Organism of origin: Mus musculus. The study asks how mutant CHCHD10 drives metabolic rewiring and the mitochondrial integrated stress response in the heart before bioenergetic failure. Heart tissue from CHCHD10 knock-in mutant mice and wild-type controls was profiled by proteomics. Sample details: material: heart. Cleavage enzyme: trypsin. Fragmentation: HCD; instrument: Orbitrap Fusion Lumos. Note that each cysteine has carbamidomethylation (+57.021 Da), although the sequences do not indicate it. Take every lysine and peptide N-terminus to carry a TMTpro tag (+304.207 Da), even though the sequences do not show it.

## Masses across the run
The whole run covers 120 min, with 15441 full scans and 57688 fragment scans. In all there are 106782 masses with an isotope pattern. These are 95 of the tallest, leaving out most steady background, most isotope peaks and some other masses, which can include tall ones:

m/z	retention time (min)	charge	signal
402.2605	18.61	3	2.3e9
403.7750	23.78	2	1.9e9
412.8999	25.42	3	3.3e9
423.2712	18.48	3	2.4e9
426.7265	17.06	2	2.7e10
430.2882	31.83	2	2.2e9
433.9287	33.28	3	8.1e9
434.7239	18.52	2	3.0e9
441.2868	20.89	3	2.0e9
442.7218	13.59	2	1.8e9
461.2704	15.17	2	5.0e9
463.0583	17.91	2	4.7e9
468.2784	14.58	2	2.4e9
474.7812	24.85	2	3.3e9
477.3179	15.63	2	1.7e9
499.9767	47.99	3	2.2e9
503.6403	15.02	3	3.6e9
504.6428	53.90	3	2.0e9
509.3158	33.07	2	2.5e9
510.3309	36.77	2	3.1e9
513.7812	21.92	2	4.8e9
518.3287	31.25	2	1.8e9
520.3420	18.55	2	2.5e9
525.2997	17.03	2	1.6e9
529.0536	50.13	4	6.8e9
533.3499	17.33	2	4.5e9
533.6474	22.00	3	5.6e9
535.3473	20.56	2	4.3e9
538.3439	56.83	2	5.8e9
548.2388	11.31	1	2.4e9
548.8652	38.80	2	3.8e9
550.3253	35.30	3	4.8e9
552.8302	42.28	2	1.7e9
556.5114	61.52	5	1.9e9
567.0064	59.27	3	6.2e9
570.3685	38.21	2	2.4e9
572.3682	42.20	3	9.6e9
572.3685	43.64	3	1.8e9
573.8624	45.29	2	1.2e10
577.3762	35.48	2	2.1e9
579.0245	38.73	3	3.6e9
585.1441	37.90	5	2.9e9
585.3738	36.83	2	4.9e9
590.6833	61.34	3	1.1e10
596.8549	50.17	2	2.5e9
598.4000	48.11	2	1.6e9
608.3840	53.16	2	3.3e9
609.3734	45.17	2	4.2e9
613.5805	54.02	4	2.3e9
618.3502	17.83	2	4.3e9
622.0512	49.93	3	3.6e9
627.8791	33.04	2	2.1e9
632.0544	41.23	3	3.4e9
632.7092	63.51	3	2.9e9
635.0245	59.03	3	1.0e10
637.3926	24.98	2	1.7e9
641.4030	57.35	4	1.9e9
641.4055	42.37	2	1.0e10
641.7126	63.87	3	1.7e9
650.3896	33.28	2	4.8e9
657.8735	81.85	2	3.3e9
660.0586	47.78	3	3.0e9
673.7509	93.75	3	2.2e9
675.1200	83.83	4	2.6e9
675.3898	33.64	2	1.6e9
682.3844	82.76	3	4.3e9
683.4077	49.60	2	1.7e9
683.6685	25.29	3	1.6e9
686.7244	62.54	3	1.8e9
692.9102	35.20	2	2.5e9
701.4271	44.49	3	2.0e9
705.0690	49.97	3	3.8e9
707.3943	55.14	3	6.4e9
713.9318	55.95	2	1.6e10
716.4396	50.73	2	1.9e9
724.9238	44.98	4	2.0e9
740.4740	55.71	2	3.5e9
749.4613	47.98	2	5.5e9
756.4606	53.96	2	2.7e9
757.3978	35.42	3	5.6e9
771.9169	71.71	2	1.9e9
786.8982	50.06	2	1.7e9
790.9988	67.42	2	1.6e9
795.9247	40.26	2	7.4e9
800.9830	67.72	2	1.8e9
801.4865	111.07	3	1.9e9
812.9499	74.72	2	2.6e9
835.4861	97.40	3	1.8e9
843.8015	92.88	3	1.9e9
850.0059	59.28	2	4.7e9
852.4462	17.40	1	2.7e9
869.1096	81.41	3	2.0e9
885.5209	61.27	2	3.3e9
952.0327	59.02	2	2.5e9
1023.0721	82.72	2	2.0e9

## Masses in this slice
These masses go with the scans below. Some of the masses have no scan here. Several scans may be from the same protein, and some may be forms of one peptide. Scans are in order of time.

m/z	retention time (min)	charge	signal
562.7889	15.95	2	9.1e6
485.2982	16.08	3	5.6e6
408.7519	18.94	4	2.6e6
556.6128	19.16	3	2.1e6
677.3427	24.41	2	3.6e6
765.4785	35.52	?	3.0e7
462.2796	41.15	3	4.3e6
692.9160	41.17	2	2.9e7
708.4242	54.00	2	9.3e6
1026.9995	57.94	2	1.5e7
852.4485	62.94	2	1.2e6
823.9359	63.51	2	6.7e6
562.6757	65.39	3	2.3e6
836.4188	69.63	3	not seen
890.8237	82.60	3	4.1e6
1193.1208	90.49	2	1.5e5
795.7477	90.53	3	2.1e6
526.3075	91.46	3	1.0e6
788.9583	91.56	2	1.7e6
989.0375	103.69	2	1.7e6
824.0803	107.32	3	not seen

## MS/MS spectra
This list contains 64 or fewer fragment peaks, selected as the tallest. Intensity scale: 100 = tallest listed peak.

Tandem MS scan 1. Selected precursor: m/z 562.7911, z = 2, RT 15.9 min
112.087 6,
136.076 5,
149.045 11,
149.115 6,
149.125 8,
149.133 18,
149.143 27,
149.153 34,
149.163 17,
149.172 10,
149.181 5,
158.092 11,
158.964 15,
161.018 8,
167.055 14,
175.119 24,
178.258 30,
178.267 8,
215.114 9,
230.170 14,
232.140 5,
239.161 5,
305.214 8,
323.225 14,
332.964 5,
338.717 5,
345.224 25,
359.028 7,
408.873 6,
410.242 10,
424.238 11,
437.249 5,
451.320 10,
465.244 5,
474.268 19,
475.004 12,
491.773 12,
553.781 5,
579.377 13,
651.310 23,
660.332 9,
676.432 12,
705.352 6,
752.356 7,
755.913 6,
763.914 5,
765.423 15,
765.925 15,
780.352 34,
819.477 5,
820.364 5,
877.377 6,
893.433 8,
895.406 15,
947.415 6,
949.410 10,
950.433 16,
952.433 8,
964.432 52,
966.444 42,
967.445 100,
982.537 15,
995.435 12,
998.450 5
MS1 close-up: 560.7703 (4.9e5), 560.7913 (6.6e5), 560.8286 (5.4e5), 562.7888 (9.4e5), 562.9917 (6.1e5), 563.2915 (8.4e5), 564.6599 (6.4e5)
First choice: CGEELGR
How sure: secure, 99%
Protein: 26S proteasome non-ATPase regulatory subunit 8 (Psmd8, Q9CX56)
Fragment matches:
175.119,y1
232.140,y2
345.224,y3
474.268,y4
660.332,y6
465.244,b1
651.310,b3
780.352,b4
893.433,b5
158.092,y1-NH3
215.114,y2-NH3
437.249,a1
752.356,a4
553.781,p-H2O++
112.087,imm. R-NH3
305.214,tag ion

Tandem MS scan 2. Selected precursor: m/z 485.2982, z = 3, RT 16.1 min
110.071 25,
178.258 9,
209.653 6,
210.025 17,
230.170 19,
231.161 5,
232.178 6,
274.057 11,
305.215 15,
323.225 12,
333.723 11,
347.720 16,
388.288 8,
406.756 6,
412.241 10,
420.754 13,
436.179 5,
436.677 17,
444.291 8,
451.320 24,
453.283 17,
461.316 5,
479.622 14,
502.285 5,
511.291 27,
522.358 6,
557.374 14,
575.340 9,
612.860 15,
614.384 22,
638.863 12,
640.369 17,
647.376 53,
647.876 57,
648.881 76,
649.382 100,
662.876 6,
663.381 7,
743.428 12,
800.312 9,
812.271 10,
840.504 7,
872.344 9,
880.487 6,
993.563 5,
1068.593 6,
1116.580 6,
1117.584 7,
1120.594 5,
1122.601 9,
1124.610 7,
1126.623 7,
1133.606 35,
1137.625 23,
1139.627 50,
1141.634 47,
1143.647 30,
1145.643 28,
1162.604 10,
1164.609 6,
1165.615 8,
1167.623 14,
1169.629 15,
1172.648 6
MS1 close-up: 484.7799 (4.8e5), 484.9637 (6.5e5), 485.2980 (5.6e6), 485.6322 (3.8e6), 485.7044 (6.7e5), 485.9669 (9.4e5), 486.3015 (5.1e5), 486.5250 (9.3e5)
First choice: RLGADWK
How sure: probable, 90%
Protein: Transcription factor SOX-3 (Sox3, P53784)
Fragment matches:
451.320,y1
412.241,y4++
880.487,y5
993.563,y6
461.316,b1
231.161,b1++
502.285,b6++
557.374,b2-NH3
479.622,p-NH3+++
305.215,tag ion

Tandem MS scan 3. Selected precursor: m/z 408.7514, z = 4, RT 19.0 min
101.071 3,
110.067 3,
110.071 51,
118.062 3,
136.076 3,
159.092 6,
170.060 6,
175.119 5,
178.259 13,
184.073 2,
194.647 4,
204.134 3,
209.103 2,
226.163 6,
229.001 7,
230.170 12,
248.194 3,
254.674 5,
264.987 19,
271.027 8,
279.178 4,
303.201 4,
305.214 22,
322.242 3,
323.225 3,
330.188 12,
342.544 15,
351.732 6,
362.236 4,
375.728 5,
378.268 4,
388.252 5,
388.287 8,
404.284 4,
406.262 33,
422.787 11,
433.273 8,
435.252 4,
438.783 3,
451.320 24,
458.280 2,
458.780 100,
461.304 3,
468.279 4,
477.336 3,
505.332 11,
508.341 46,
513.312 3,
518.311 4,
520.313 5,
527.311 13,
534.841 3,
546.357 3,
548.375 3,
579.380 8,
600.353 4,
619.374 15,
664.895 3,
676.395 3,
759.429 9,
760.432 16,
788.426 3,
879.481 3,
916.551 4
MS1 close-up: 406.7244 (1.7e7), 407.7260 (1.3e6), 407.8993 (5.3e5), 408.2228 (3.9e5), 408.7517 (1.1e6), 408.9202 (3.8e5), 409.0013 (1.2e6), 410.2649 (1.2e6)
First choice: QIRVDHAGK
How sure: secure, 99%
Protein: RNA-binding protein 3 (Rbm3, O89086)
Fragment matches:
451.320,y1
226.163,y1++
508.341,y2
254.674,y2++
579.380,y3
433.273,b1
546.357,b2
351.732,b3++
916.551,b5
458.780,b5++
527.311,b6++
209.103,HA internal
101.071,imm. Q
110.071,imm. H
305.214,tag ion

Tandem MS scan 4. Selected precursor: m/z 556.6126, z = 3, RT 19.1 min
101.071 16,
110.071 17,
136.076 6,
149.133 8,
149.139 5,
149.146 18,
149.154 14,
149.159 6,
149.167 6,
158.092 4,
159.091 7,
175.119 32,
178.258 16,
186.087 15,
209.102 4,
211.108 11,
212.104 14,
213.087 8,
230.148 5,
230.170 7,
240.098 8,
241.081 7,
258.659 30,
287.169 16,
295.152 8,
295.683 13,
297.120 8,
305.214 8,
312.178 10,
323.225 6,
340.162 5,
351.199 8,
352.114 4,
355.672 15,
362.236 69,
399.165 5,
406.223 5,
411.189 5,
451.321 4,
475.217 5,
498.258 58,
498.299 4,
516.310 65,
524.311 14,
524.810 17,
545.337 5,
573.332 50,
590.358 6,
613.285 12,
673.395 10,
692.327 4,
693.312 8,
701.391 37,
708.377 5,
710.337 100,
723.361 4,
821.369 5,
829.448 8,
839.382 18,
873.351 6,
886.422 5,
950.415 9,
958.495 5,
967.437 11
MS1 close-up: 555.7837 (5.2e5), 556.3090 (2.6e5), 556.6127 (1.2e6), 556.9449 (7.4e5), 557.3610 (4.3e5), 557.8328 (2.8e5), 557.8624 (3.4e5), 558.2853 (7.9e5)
First choice: GPGGQQEPDWHR
How sure: secure, 99%
Protein: Papilin (Papln, Q9EPX2)
Fragment matches:
175.119,y1
312.178,y2
498.258,y3
613.285,y4
710.337,y5
355.672,y5++
839.382,y6
967.437,y7
362.236,b1
516.310,b3
573.332,b4
701.391,b5
829.448,b6
958.495,b7
158.092,y1-NH3
295.152,y2-NH3
692.327,y5-H2O
693.312,y5-NH3
821.369,y6-H2O
411.189,y6-H2O++
950.415,y7-NH3
475.217,y7-H2O++
498.299,b3-H2O
545.337,a4
673.395,a5
186.087,GQ internal
212.104,PGG internal
213.087,PD internal
340.162,PGGQ internal
399.165,PDW internal
101.071,imm. Q
110.071,imm. H
159.091,imm. W
305.214,tag ion

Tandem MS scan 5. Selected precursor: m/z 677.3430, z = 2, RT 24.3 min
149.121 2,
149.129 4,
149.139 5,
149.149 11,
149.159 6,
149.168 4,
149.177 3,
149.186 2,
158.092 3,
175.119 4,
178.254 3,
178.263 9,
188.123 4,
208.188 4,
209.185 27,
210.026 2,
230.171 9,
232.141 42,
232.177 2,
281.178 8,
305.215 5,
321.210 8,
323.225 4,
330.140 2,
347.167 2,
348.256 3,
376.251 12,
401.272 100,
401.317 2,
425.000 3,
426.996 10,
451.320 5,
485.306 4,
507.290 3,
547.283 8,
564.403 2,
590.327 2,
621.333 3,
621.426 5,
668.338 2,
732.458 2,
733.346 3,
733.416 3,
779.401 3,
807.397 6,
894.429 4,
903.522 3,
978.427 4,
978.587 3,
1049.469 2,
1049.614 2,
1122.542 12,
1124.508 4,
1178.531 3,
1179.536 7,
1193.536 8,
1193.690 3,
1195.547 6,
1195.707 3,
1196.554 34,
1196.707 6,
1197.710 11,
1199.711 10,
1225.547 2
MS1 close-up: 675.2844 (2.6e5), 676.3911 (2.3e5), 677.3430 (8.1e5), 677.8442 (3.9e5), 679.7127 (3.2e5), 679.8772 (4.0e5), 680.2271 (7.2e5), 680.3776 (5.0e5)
First choice: AMNGESLDGR
How sure: secure, 99%
Protein: RNA-binding protein 3 (Rbm3, O89086)
Fragment matches:
175.119,y1
232.141,y2
347.167,y3
547.283,y5
733.346,y7
978.427,y9
376.251,b1
507.290,b2
621.333,b3
807.397,b5
894.429,b6
1122.542,b8
158.092,y1-NH3
330.140,y3-NH3
348.256,a1
779.401,a5
668.338,p-H2O++
305.215,tag ion
Apparently also in the isolation window: ATQQGLK (2+), giving y1 451.320, y2 564.403, y3 621.426, b4 733.416, b6 903.522, y6 978.587

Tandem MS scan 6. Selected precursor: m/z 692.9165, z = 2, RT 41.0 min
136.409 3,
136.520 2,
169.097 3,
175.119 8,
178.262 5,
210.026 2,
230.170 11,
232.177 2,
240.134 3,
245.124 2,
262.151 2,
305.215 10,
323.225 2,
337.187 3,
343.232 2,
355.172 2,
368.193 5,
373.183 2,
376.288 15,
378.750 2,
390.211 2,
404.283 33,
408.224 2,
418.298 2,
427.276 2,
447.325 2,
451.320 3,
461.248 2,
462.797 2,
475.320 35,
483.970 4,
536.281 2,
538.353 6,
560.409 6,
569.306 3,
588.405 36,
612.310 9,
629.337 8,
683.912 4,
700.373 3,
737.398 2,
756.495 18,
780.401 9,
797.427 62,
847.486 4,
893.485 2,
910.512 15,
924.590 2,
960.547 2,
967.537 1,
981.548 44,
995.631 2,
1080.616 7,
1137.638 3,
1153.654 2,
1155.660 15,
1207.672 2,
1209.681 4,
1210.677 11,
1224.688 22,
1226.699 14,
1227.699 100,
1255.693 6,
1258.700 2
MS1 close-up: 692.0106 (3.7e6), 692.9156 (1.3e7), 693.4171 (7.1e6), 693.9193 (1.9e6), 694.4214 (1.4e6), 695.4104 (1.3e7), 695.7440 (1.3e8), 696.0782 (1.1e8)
First choice: VALPAPAAQSR
How sure: secure, 99%
Protein: Papilin (Papln, Q9EPX2)
Fragment matches:
175.119,y1
262.151,y2
390.211,y3
461.248,y4
629.337,y6
700.373,y7
797.427,y8
910.512,y9
981.548,y10
404.283,b1
475.320,b2
588.405,b3
756.495,b5
924.590,b7
995.631,b8
245.124,y2-NH3
373.183,y3-NH3
612.310,y6-NH3
780.401,y8-NH3
893.485,y9-NH3
376.288,a1
447.325,a2
560.409,a3
683.912,p-H2O++
169.097,PA internal
240.134,APA internal
337.187,PAPA internal
368.193,PAAQ internal
408.224,PAPAA internal
536.281,PAPAAQ internal
305.215,tag ion

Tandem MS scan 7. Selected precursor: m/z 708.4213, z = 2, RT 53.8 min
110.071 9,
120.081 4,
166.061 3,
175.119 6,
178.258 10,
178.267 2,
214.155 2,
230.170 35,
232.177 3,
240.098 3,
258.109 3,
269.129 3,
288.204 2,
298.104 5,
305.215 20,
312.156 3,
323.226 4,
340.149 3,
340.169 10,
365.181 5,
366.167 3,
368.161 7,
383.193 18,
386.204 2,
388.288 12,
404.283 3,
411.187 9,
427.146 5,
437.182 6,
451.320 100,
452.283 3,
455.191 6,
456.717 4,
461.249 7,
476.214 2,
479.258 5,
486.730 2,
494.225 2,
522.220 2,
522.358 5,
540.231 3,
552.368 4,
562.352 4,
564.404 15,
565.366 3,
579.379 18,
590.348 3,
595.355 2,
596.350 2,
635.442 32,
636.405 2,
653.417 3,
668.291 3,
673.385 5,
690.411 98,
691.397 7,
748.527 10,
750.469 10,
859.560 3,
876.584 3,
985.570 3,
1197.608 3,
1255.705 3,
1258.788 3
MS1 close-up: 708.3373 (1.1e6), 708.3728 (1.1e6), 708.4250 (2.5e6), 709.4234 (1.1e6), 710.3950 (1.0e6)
First choice: FLAAEEK
How sure: probable, 90%
Protein: ADP-ribosylhydrolase like 1 (Adprhl1, A0A0N4SVK8)
Fragment matches:
451.320,y1
452.283,b1
565.366,b2
636.405,b3
562.352,y2-H2O
691.397,y3-H2O
120.081,imm. F
305.215,tag ion

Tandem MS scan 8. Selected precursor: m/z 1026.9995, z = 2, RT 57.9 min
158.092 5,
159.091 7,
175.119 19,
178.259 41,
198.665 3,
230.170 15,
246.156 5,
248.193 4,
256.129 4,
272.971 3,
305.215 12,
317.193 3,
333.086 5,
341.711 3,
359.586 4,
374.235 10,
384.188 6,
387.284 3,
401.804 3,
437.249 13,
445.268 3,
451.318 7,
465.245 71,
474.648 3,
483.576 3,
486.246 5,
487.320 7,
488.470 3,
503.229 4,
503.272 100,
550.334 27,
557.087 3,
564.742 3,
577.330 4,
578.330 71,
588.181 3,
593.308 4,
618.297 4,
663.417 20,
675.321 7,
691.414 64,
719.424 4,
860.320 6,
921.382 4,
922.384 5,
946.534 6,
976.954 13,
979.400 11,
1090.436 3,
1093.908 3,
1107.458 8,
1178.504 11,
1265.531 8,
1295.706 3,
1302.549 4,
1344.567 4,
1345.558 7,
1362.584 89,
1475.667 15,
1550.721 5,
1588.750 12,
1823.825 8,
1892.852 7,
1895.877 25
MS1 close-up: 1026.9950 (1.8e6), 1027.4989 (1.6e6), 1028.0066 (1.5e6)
First choice: CLLPSAQGSCGDWAAR
How sure: secure, 99%
Protein: Papilin (Papln, Q9EPX2)
Fragment matches:
175.119,y1
246.156,y2
317.193,y3
503.272,y4
618.297,y5
675.321,y6
922.384,y8
979.400,y9
1107.458,y10
1178.504,y11
1265.531,y12
1362.584,y13
1475.667,y14
1588.750,y15
465.245,b1
578.330,b2
691.414,b3
946.534,b6
1550.721,b12
158.092,y1-NH3
486.246,y4-NH3
1090.436,y10-NH3
1344.567,y13-H2O
1345.558,y13-NH3
437.249,a1
550.334,a2
663.417,a3
256.129,PSA internal
333.086,CGD internal
384.188,PSAQ internal
159.091,imm. W
305.215,tag ion

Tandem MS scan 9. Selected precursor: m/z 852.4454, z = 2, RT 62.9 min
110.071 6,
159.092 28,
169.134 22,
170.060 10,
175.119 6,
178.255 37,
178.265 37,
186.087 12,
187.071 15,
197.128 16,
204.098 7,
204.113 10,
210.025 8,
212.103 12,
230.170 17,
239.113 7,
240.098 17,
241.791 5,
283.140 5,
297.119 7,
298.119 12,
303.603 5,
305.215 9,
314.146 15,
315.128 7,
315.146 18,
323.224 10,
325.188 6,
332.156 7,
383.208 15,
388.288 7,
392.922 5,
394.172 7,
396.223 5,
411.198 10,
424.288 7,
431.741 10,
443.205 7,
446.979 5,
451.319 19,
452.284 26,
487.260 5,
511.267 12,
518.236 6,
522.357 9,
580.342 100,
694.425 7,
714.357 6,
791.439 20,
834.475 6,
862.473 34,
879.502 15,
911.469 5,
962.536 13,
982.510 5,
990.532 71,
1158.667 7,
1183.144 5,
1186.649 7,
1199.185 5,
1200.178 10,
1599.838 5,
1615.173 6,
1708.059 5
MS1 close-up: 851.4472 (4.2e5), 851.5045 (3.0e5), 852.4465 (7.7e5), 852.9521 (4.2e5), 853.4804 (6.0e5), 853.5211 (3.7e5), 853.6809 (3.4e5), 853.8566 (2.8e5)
First choice: FQPNAQPVWQQG
How sure: secure, 99%
Protein: Papilin (Papln, Q9EPX2)
Fragment matches:
204.098,y2
332.156,y3
518.236,y4
714.357,y6
452.284,b1
580.342,b2
791.439,b4
862.473,b5
990.532,b6
1186.649,b8
186.087,y2-H2O
187.071,y2-NH3
314.146,y3-H2O
315.128,y3-NH3
424.288,a1
834.475,a5
962.536,a6
1158.667,a8
283.140,PNA internal
325.188,QPV internal
383.208,PVW internal
396.223,AQPV internal
411.198,QPNA internal
443.205,WQQ internal
511.267,QPVW internal
159.092,imm. W
305.215,tag ion

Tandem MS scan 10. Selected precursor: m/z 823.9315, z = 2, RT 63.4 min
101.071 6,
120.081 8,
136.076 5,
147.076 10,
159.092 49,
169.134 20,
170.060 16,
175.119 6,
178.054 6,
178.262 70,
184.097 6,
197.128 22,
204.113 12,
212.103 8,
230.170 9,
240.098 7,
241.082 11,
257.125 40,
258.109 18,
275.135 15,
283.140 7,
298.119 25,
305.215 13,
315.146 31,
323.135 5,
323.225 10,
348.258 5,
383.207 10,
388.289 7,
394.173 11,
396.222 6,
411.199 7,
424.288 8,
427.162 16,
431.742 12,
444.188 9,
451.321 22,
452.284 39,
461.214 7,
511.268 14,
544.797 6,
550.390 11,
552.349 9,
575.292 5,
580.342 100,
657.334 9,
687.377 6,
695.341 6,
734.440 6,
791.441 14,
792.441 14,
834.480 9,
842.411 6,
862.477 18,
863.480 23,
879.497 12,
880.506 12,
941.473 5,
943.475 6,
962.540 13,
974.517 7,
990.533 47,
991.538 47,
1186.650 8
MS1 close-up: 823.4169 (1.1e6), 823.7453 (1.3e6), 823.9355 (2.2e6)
Relative to scan 9, this peptide measures about 57.03 Da lighter. The peaks in common include scan 9's b1, b2, b4, b5, b6 and b8. Shifted by that mass: scan 9's y3 to 275.135 (y2 here), y4 to 461.214 (y3 here), y6 to 657.334 (y5 here).
First choice: FQPNAQPVWQQ
How sure: secure, 99%
Protein: Papilin (Papln, Q9EPX2)
Fragment matches:
147.076,y1
275.135,y2
461.214,y3
657.334,y5
452.284,b1
580.342,b2
791.441,b4
862.477,b5
990.533,b6
1186.650,b8
257.125,y2-H2O
258.109,y2-NH3
444.188,y3-NH3
424.288,a1
552.349,a2
834.480,a5
962.540,a6
283.140,PNA internal
383.207,PVW internal
396.222,AQPV internal
411.199,QPNA internal
511.268,QPVW internal
101.071,imm. Q
120.081,imm. F
159.092,imm. W
305.215,tag ion
792.441,b4 iso1
991.538,b6 iso1

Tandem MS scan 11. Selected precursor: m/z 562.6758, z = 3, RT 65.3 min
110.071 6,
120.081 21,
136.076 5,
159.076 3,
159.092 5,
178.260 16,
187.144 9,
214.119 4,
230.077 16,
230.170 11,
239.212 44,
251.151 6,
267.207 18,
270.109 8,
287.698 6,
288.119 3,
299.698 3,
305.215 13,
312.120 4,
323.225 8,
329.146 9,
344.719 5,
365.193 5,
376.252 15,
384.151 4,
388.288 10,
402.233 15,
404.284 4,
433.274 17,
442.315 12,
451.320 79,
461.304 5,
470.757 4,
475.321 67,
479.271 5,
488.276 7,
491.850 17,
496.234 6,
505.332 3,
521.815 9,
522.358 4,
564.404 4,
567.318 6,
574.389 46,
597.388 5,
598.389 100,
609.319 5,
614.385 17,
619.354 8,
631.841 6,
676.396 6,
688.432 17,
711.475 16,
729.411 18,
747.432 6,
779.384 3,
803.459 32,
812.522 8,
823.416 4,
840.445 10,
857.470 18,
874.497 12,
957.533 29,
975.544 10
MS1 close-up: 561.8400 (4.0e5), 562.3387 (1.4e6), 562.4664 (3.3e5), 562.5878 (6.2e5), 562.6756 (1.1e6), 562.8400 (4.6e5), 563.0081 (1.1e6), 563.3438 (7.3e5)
First choice: AVVNDATIFK
How sure: secure, 99%
Protein: Cullin-5 (Cul5, Q9D5V5)
Fragment matches:
451.320,y1
598.389,y2
299.698,y2++
711.475,y3
812.522,y4
376.252,b1
475.321,b2
574.389,b3
688.432,b4
803.459,b5
874.497,b6
975.544,b7
433.274,y5-H2O++
857.470,b6-NH3
957.533,b7-H2O
214.119,VN internal
230.077,ND internal
270.109,DAT-H2O internal
288.119,DAT internal
329.146,VND internal
120.081,imm. F
305.215,tag ion

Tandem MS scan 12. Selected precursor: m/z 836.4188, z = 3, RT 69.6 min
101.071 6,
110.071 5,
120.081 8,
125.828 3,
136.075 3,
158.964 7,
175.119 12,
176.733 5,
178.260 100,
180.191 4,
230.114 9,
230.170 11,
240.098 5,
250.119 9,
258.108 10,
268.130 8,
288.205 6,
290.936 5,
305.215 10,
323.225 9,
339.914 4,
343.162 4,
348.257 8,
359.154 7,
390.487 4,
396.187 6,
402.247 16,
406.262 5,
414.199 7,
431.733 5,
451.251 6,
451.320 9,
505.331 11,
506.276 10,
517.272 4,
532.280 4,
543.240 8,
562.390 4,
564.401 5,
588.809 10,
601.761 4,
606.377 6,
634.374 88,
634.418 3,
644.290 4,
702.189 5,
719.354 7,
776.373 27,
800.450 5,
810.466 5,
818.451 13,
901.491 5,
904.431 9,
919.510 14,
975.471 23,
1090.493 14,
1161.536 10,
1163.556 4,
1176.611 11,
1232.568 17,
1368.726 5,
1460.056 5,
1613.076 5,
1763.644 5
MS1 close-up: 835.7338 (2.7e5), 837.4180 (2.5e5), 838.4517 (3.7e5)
First choice: TVEPSTQEVAADAQGAMDNLR
How sure: secure, 99%
Protein: ADP-ribosylhydrolase like 1 (Adprhl1, A0A0N4SVK8)
Fragment matches:
175.119,y1
288.205,y2
402.247,y3
517.272,y4
719.354,y6
776.373,y7
904.431,y8
975.471,y9
1090.493,y10
1161.536,y11
1232.568,y12
406.262,b1
505.331,b2
634.374,b3
818.451,b5
919.510,b6
1176.611,b8
800.450,b5-H2O
901.491,b6-H2O
606.377,a3
230.114,TQ internal
240.098,QE-H2O internal
258.108,QE internal
343.162,DNL internal
359.154,TQE internal
414.199,PSTQ internal
543.240,PSTQE internal
101.071,imm. Q
305.215,tag ion

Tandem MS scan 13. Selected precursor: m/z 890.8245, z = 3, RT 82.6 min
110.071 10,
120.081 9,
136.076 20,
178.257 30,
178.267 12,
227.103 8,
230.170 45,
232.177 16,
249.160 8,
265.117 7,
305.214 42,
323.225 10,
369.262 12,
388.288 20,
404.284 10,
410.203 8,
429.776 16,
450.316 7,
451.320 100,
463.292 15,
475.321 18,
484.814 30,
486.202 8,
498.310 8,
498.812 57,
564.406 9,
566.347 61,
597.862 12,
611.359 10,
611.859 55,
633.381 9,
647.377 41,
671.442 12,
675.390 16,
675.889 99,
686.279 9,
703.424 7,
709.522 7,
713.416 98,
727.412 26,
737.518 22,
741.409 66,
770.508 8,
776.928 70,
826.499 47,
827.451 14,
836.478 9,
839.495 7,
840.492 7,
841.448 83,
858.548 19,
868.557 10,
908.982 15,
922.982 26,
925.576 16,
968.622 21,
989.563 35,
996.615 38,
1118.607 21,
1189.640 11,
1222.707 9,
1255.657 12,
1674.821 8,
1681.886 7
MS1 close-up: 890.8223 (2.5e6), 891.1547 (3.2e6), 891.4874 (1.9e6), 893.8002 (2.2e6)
First choice: KMGAPEAGMAEYLFDK
How sure: secure, 99%
Protein: Ferritin heavy chain (Fth1, P09528)
Fragment matches:
451.320,y1
566.347,y2
713.416,y3
826.499,y4
989.563,y5
1118.607,y6
1189.640,y7
737.518,b1
369.262,b1++
868.557,b2
925.576,b3
463.292,b3++
996.615,b4
498.812,b4++
1222.707,b6
611.859,b6++
647.377,b7++
675.889,b8++
741.409,b9++
776.928,b10++
1681.886,b11
841.448,b11++
922.982,b12++
709.522,a1
968.622,a4
227.103,PE internal
486.202,PEAGM internal
120.081,imm. F
136.076,imm. Y
305.214,tag ion

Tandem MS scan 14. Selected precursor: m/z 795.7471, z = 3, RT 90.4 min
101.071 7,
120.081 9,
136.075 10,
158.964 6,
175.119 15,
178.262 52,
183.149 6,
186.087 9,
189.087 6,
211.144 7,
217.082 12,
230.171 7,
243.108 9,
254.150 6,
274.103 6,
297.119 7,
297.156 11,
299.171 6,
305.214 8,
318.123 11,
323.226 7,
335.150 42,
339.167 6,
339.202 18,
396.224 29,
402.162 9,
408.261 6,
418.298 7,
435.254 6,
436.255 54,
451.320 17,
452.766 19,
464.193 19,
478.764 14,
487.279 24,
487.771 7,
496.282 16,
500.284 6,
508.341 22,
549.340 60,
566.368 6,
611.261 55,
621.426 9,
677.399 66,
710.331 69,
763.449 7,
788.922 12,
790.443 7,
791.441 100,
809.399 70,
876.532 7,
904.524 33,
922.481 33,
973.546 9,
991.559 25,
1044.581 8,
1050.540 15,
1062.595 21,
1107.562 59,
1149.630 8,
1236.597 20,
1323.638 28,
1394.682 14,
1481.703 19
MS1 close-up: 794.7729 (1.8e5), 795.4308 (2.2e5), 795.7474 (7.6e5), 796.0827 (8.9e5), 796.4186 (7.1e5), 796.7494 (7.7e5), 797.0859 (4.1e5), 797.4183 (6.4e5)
First choice: MLQNLSASEGQLVVFECR
How sure: secure, 99%
Protein: Myopalladin (Mypn, Q5DTJ9)
Fragment matches:
175.119,y1
335.150,y2
464.193,y3
611.261,y4
710.331,y5
809.399,y6
922.481,y7
1050.540,y8
1107.562,y9
1236.597,y10
1323.638,y11
1394.682,y12
1481.703,y13
436.255,b1
549.340,b2
677.399,b3
791.441,b4
904.524,b5
991.559,b6
1062.595,b7
1149.630,b8
318.123,y2-NH3
973.546,b6-H2O
1044.581,b7-H2O
408.261,a1
763.449,a4
876.532,a5
186.087,GQ internal
189.087,SE-CO internal
217.082,SE internal
243.108,QN internal
274.103,SEG internal
299.171,GQL internal
402.162,SEGQ internal
101.071,imm. Q
120.081,imm. F
305.214,tag ion

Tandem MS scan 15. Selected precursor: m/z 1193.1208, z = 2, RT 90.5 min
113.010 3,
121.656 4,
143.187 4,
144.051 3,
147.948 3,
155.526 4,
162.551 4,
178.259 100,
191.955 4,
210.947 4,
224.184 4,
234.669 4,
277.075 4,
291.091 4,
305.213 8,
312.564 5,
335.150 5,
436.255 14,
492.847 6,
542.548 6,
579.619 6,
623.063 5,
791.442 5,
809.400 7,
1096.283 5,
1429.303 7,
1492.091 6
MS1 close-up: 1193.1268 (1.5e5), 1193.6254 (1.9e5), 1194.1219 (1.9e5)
The same neutral mass as scan 14, in a different charge state and at about the same time. Shared peaks include that scan's b1, b4, y2 and y6.
First choice: MLQNLSASEGQLVVFECR
How sure: uncertain, 60%
Alternative assignments: none of these, uncertain, 40%
Protein: Myopalladin (Mypn, Q5DTJ9), if the peptide is right
Fragment matches:
335.150,y2
809.400,y6
436.255,b1
791.442,b4
305.213,tag ion

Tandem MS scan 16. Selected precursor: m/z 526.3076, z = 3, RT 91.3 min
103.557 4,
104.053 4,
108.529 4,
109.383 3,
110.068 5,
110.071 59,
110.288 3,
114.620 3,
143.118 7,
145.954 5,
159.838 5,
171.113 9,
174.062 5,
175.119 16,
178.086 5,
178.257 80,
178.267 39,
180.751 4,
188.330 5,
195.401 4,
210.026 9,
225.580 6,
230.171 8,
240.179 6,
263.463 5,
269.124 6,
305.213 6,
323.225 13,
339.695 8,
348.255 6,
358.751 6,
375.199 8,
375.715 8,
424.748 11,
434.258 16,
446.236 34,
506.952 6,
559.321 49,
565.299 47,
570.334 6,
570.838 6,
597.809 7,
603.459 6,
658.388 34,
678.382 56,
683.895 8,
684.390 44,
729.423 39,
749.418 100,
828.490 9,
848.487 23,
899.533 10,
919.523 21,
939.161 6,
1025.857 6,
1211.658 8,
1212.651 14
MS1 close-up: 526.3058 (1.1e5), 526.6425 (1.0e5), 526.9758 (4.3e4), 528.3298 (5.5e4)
First choice: EMLAVAVLAAER
How sure: secure, 99%
Protein: Golgi-resident adenosine 3',5'-bisphosphate 3'-phosphatase (Bpnt2, Q80V26)
Fragment matches:
175.119,y1
375.199,y3
446.236,y4
559.321,y5
658.388,y6
729.423,y7
828.490,y8
899.533,y9
434.258,b1
565.299,b2
678.382,b3
749.418,b4
848.487,b5
919.523,b6
143.118,AV-CO internal
171.113,AV internal
104.053,imm. M
305.213,tag ion

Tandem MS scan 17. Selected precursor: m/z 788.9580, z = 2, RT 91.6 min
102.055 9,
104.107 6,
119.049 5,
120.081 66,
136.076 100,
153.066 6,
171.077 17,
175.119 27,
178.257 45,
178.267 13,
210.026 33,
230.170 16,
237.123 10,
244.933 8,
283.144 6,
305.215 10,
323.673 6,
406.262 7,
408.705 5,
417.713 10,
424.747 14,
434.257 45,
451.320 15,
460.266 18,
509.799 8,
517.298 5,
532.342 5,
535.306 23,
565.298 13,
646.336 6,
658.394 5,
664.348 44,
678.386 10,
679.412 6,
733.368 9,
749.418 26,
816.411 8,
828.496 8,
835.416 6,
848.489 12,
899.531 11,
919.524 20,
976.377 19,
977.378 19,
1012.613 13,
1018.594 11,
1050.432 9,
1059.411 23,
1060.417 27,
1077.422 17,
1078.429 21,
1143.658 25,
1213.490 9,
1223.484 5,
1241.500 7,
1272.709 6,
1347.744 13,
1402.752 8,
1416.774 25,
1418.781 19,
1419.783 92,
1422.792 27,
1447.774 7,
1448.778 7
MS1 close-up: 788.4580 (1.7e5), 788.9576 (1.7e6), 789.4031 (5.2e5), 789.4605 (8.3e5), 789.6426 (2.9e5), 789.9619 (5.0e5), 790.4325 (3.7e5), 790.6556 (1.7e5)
The same neutral mass as scan 16, in a different charge state and at about the same time. The peaks in common include that scan's b3, b4, b5, b6, y1, y6, y8 and y9.
First choice: EMLAVAVLAAER
How sure: secure, 99%
Protein: Golgi-resident adenosine 3',5'-bisphosphate 3'-phosphatase (Bpnt2, Q80V26)
Fragment matches:
175.119,y1
658.394,y6
828.496,y8
899.531,y9
1012.613,y10
1143.658,y11
434.257,b1
565.298,b2
678.386,b3
749.418,b4
848.489,b5
919.524,b6
1018.594,b7
406.262,a1
102.055,imm. E
305.215,tag ion

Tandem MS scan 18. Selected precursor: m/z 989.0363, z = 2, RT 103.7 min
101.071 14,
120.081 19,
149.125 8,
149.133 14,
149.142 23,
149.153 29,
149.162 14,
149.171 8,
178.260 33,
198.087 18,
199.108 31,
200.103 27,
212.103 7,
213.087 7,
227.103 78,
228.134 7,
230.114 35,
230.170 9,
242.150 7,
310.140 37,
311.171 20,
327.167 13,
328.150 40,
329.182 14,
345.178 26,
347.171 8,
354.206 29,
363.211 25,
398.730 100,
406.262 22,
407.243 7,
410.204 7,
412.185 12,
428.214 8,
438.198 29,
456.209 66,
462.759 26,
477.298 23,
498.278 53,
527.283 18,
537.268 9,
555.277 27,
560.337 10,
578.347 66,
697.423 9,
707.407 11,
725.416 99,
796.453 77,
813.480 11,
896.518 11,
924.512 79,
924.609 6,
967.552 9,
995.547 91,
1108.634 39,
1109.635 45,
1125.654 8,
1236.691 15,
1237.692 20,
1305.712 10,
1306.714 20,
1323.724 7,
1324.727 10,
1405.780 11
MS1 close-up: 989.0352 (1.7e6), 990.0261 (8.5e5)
First choice: unidentified

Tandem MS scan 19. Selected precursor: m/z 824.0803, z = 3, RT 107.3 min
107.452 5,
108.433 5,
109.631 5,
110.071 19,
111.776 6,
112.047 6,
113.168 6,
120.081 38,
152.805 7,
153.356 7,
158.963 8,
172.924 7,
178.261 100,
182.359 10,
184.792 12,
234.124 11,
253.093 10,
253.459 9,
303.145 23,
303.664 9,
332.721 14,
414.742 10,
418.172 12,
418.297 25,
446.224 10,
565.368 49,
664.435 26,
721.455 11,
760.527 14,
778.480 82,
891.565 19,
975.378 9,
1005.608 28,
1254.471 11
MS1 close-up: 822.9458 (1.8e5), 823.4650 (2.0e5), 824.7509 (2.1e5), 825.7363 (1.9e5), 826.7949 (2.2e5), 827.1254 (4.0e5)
First choice: LFVGGLNFNTDEQALEDHF
How sure: secure, 99%
Protein: RNA-binding protein 3 (Rbm3, O89086)
Fragment matches:
303.145,y2
418.172,y3
418.297,b1
565.368,b2
664.435,b3
721.455,b4
778.480,b5
891.565,b6
1005.608,b7
253.093,DH internal
110.071,imm. H
120.081,imm. F

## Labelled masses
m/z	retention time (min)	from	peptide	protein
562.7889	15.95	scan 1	CGEELGR	Psmd8
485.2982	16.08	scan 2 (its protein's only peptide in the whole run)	RLGADWK	Sox3 (rests on one peptide)
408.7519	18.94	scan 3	QIRVDHAGK	Rbm3
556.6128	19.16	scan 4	GPGGQQEPDWHR	Papln
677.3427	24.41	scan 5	AMNGESLDGR	Rbm3
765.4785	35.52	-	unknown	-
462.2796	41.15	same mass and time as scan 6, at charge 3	VALPAPAAQSR	Papln
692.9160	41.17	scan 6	VALPAPAAQSR	Papln
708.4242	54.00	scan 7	FLAAEEK	Adprhl1
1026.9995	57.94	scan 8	CLLPSAQGSCGDWAAR	Papln
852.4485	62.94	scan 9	FQPNAQPVWQQG	Papln
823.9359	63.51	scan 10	FQPNAQPVWQQ	Papln
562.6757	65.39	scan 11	AVVNDATIFK	Cul5
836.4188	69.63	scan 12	TVEPSTQEVAADAQGAMDNLR	Adprhl1
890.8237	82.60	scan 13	KMGAPEAGMAEYLFDK	Fth1
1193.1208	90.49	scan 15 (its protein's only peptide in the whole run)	MLQNLSASEGQLVVFECR (uncertain)	Mypn, if the peptide is right (rests on one peptide)
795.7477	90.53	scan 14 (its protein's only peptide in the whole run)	MLQNLSASEGQLVVFECR	Mypn (rests on one peptide)
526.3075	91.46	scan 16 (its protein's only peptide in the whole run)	EMLAVAVLAAER	Bpnt2 (rests on one peptide)
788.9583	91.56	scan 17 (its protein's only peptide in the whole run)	EMLAVAVLAAER	Bpnt2 (rests on one peptide)
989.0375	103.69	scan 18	unknown	-
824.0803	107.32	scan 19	LFVGGLNFNTDEQALEDHF	Rbm3

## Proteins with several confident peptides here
- Scans 3, 5 and 19: 3 peptides of RNA-binding protein 3 (Rbm3, O89086). These scans cover residues 8-26 and 66-84 of its 153 residues.
- Scans 4, 6, 8, 9 and 10: 5 peptides of Papilin (Papln, Q9EPX2). These scans cover residues 750-765, 826-837, 1219-1229 and 1269-1280 of its 1280 residues.
- Scans 7 and 12: 2 peptides of ADP-ribosylhydrolase like 1 (Adprhl1, A0A0N4SVK8). These scans cover residues 511-517 and 732-752 of its 1697 residues.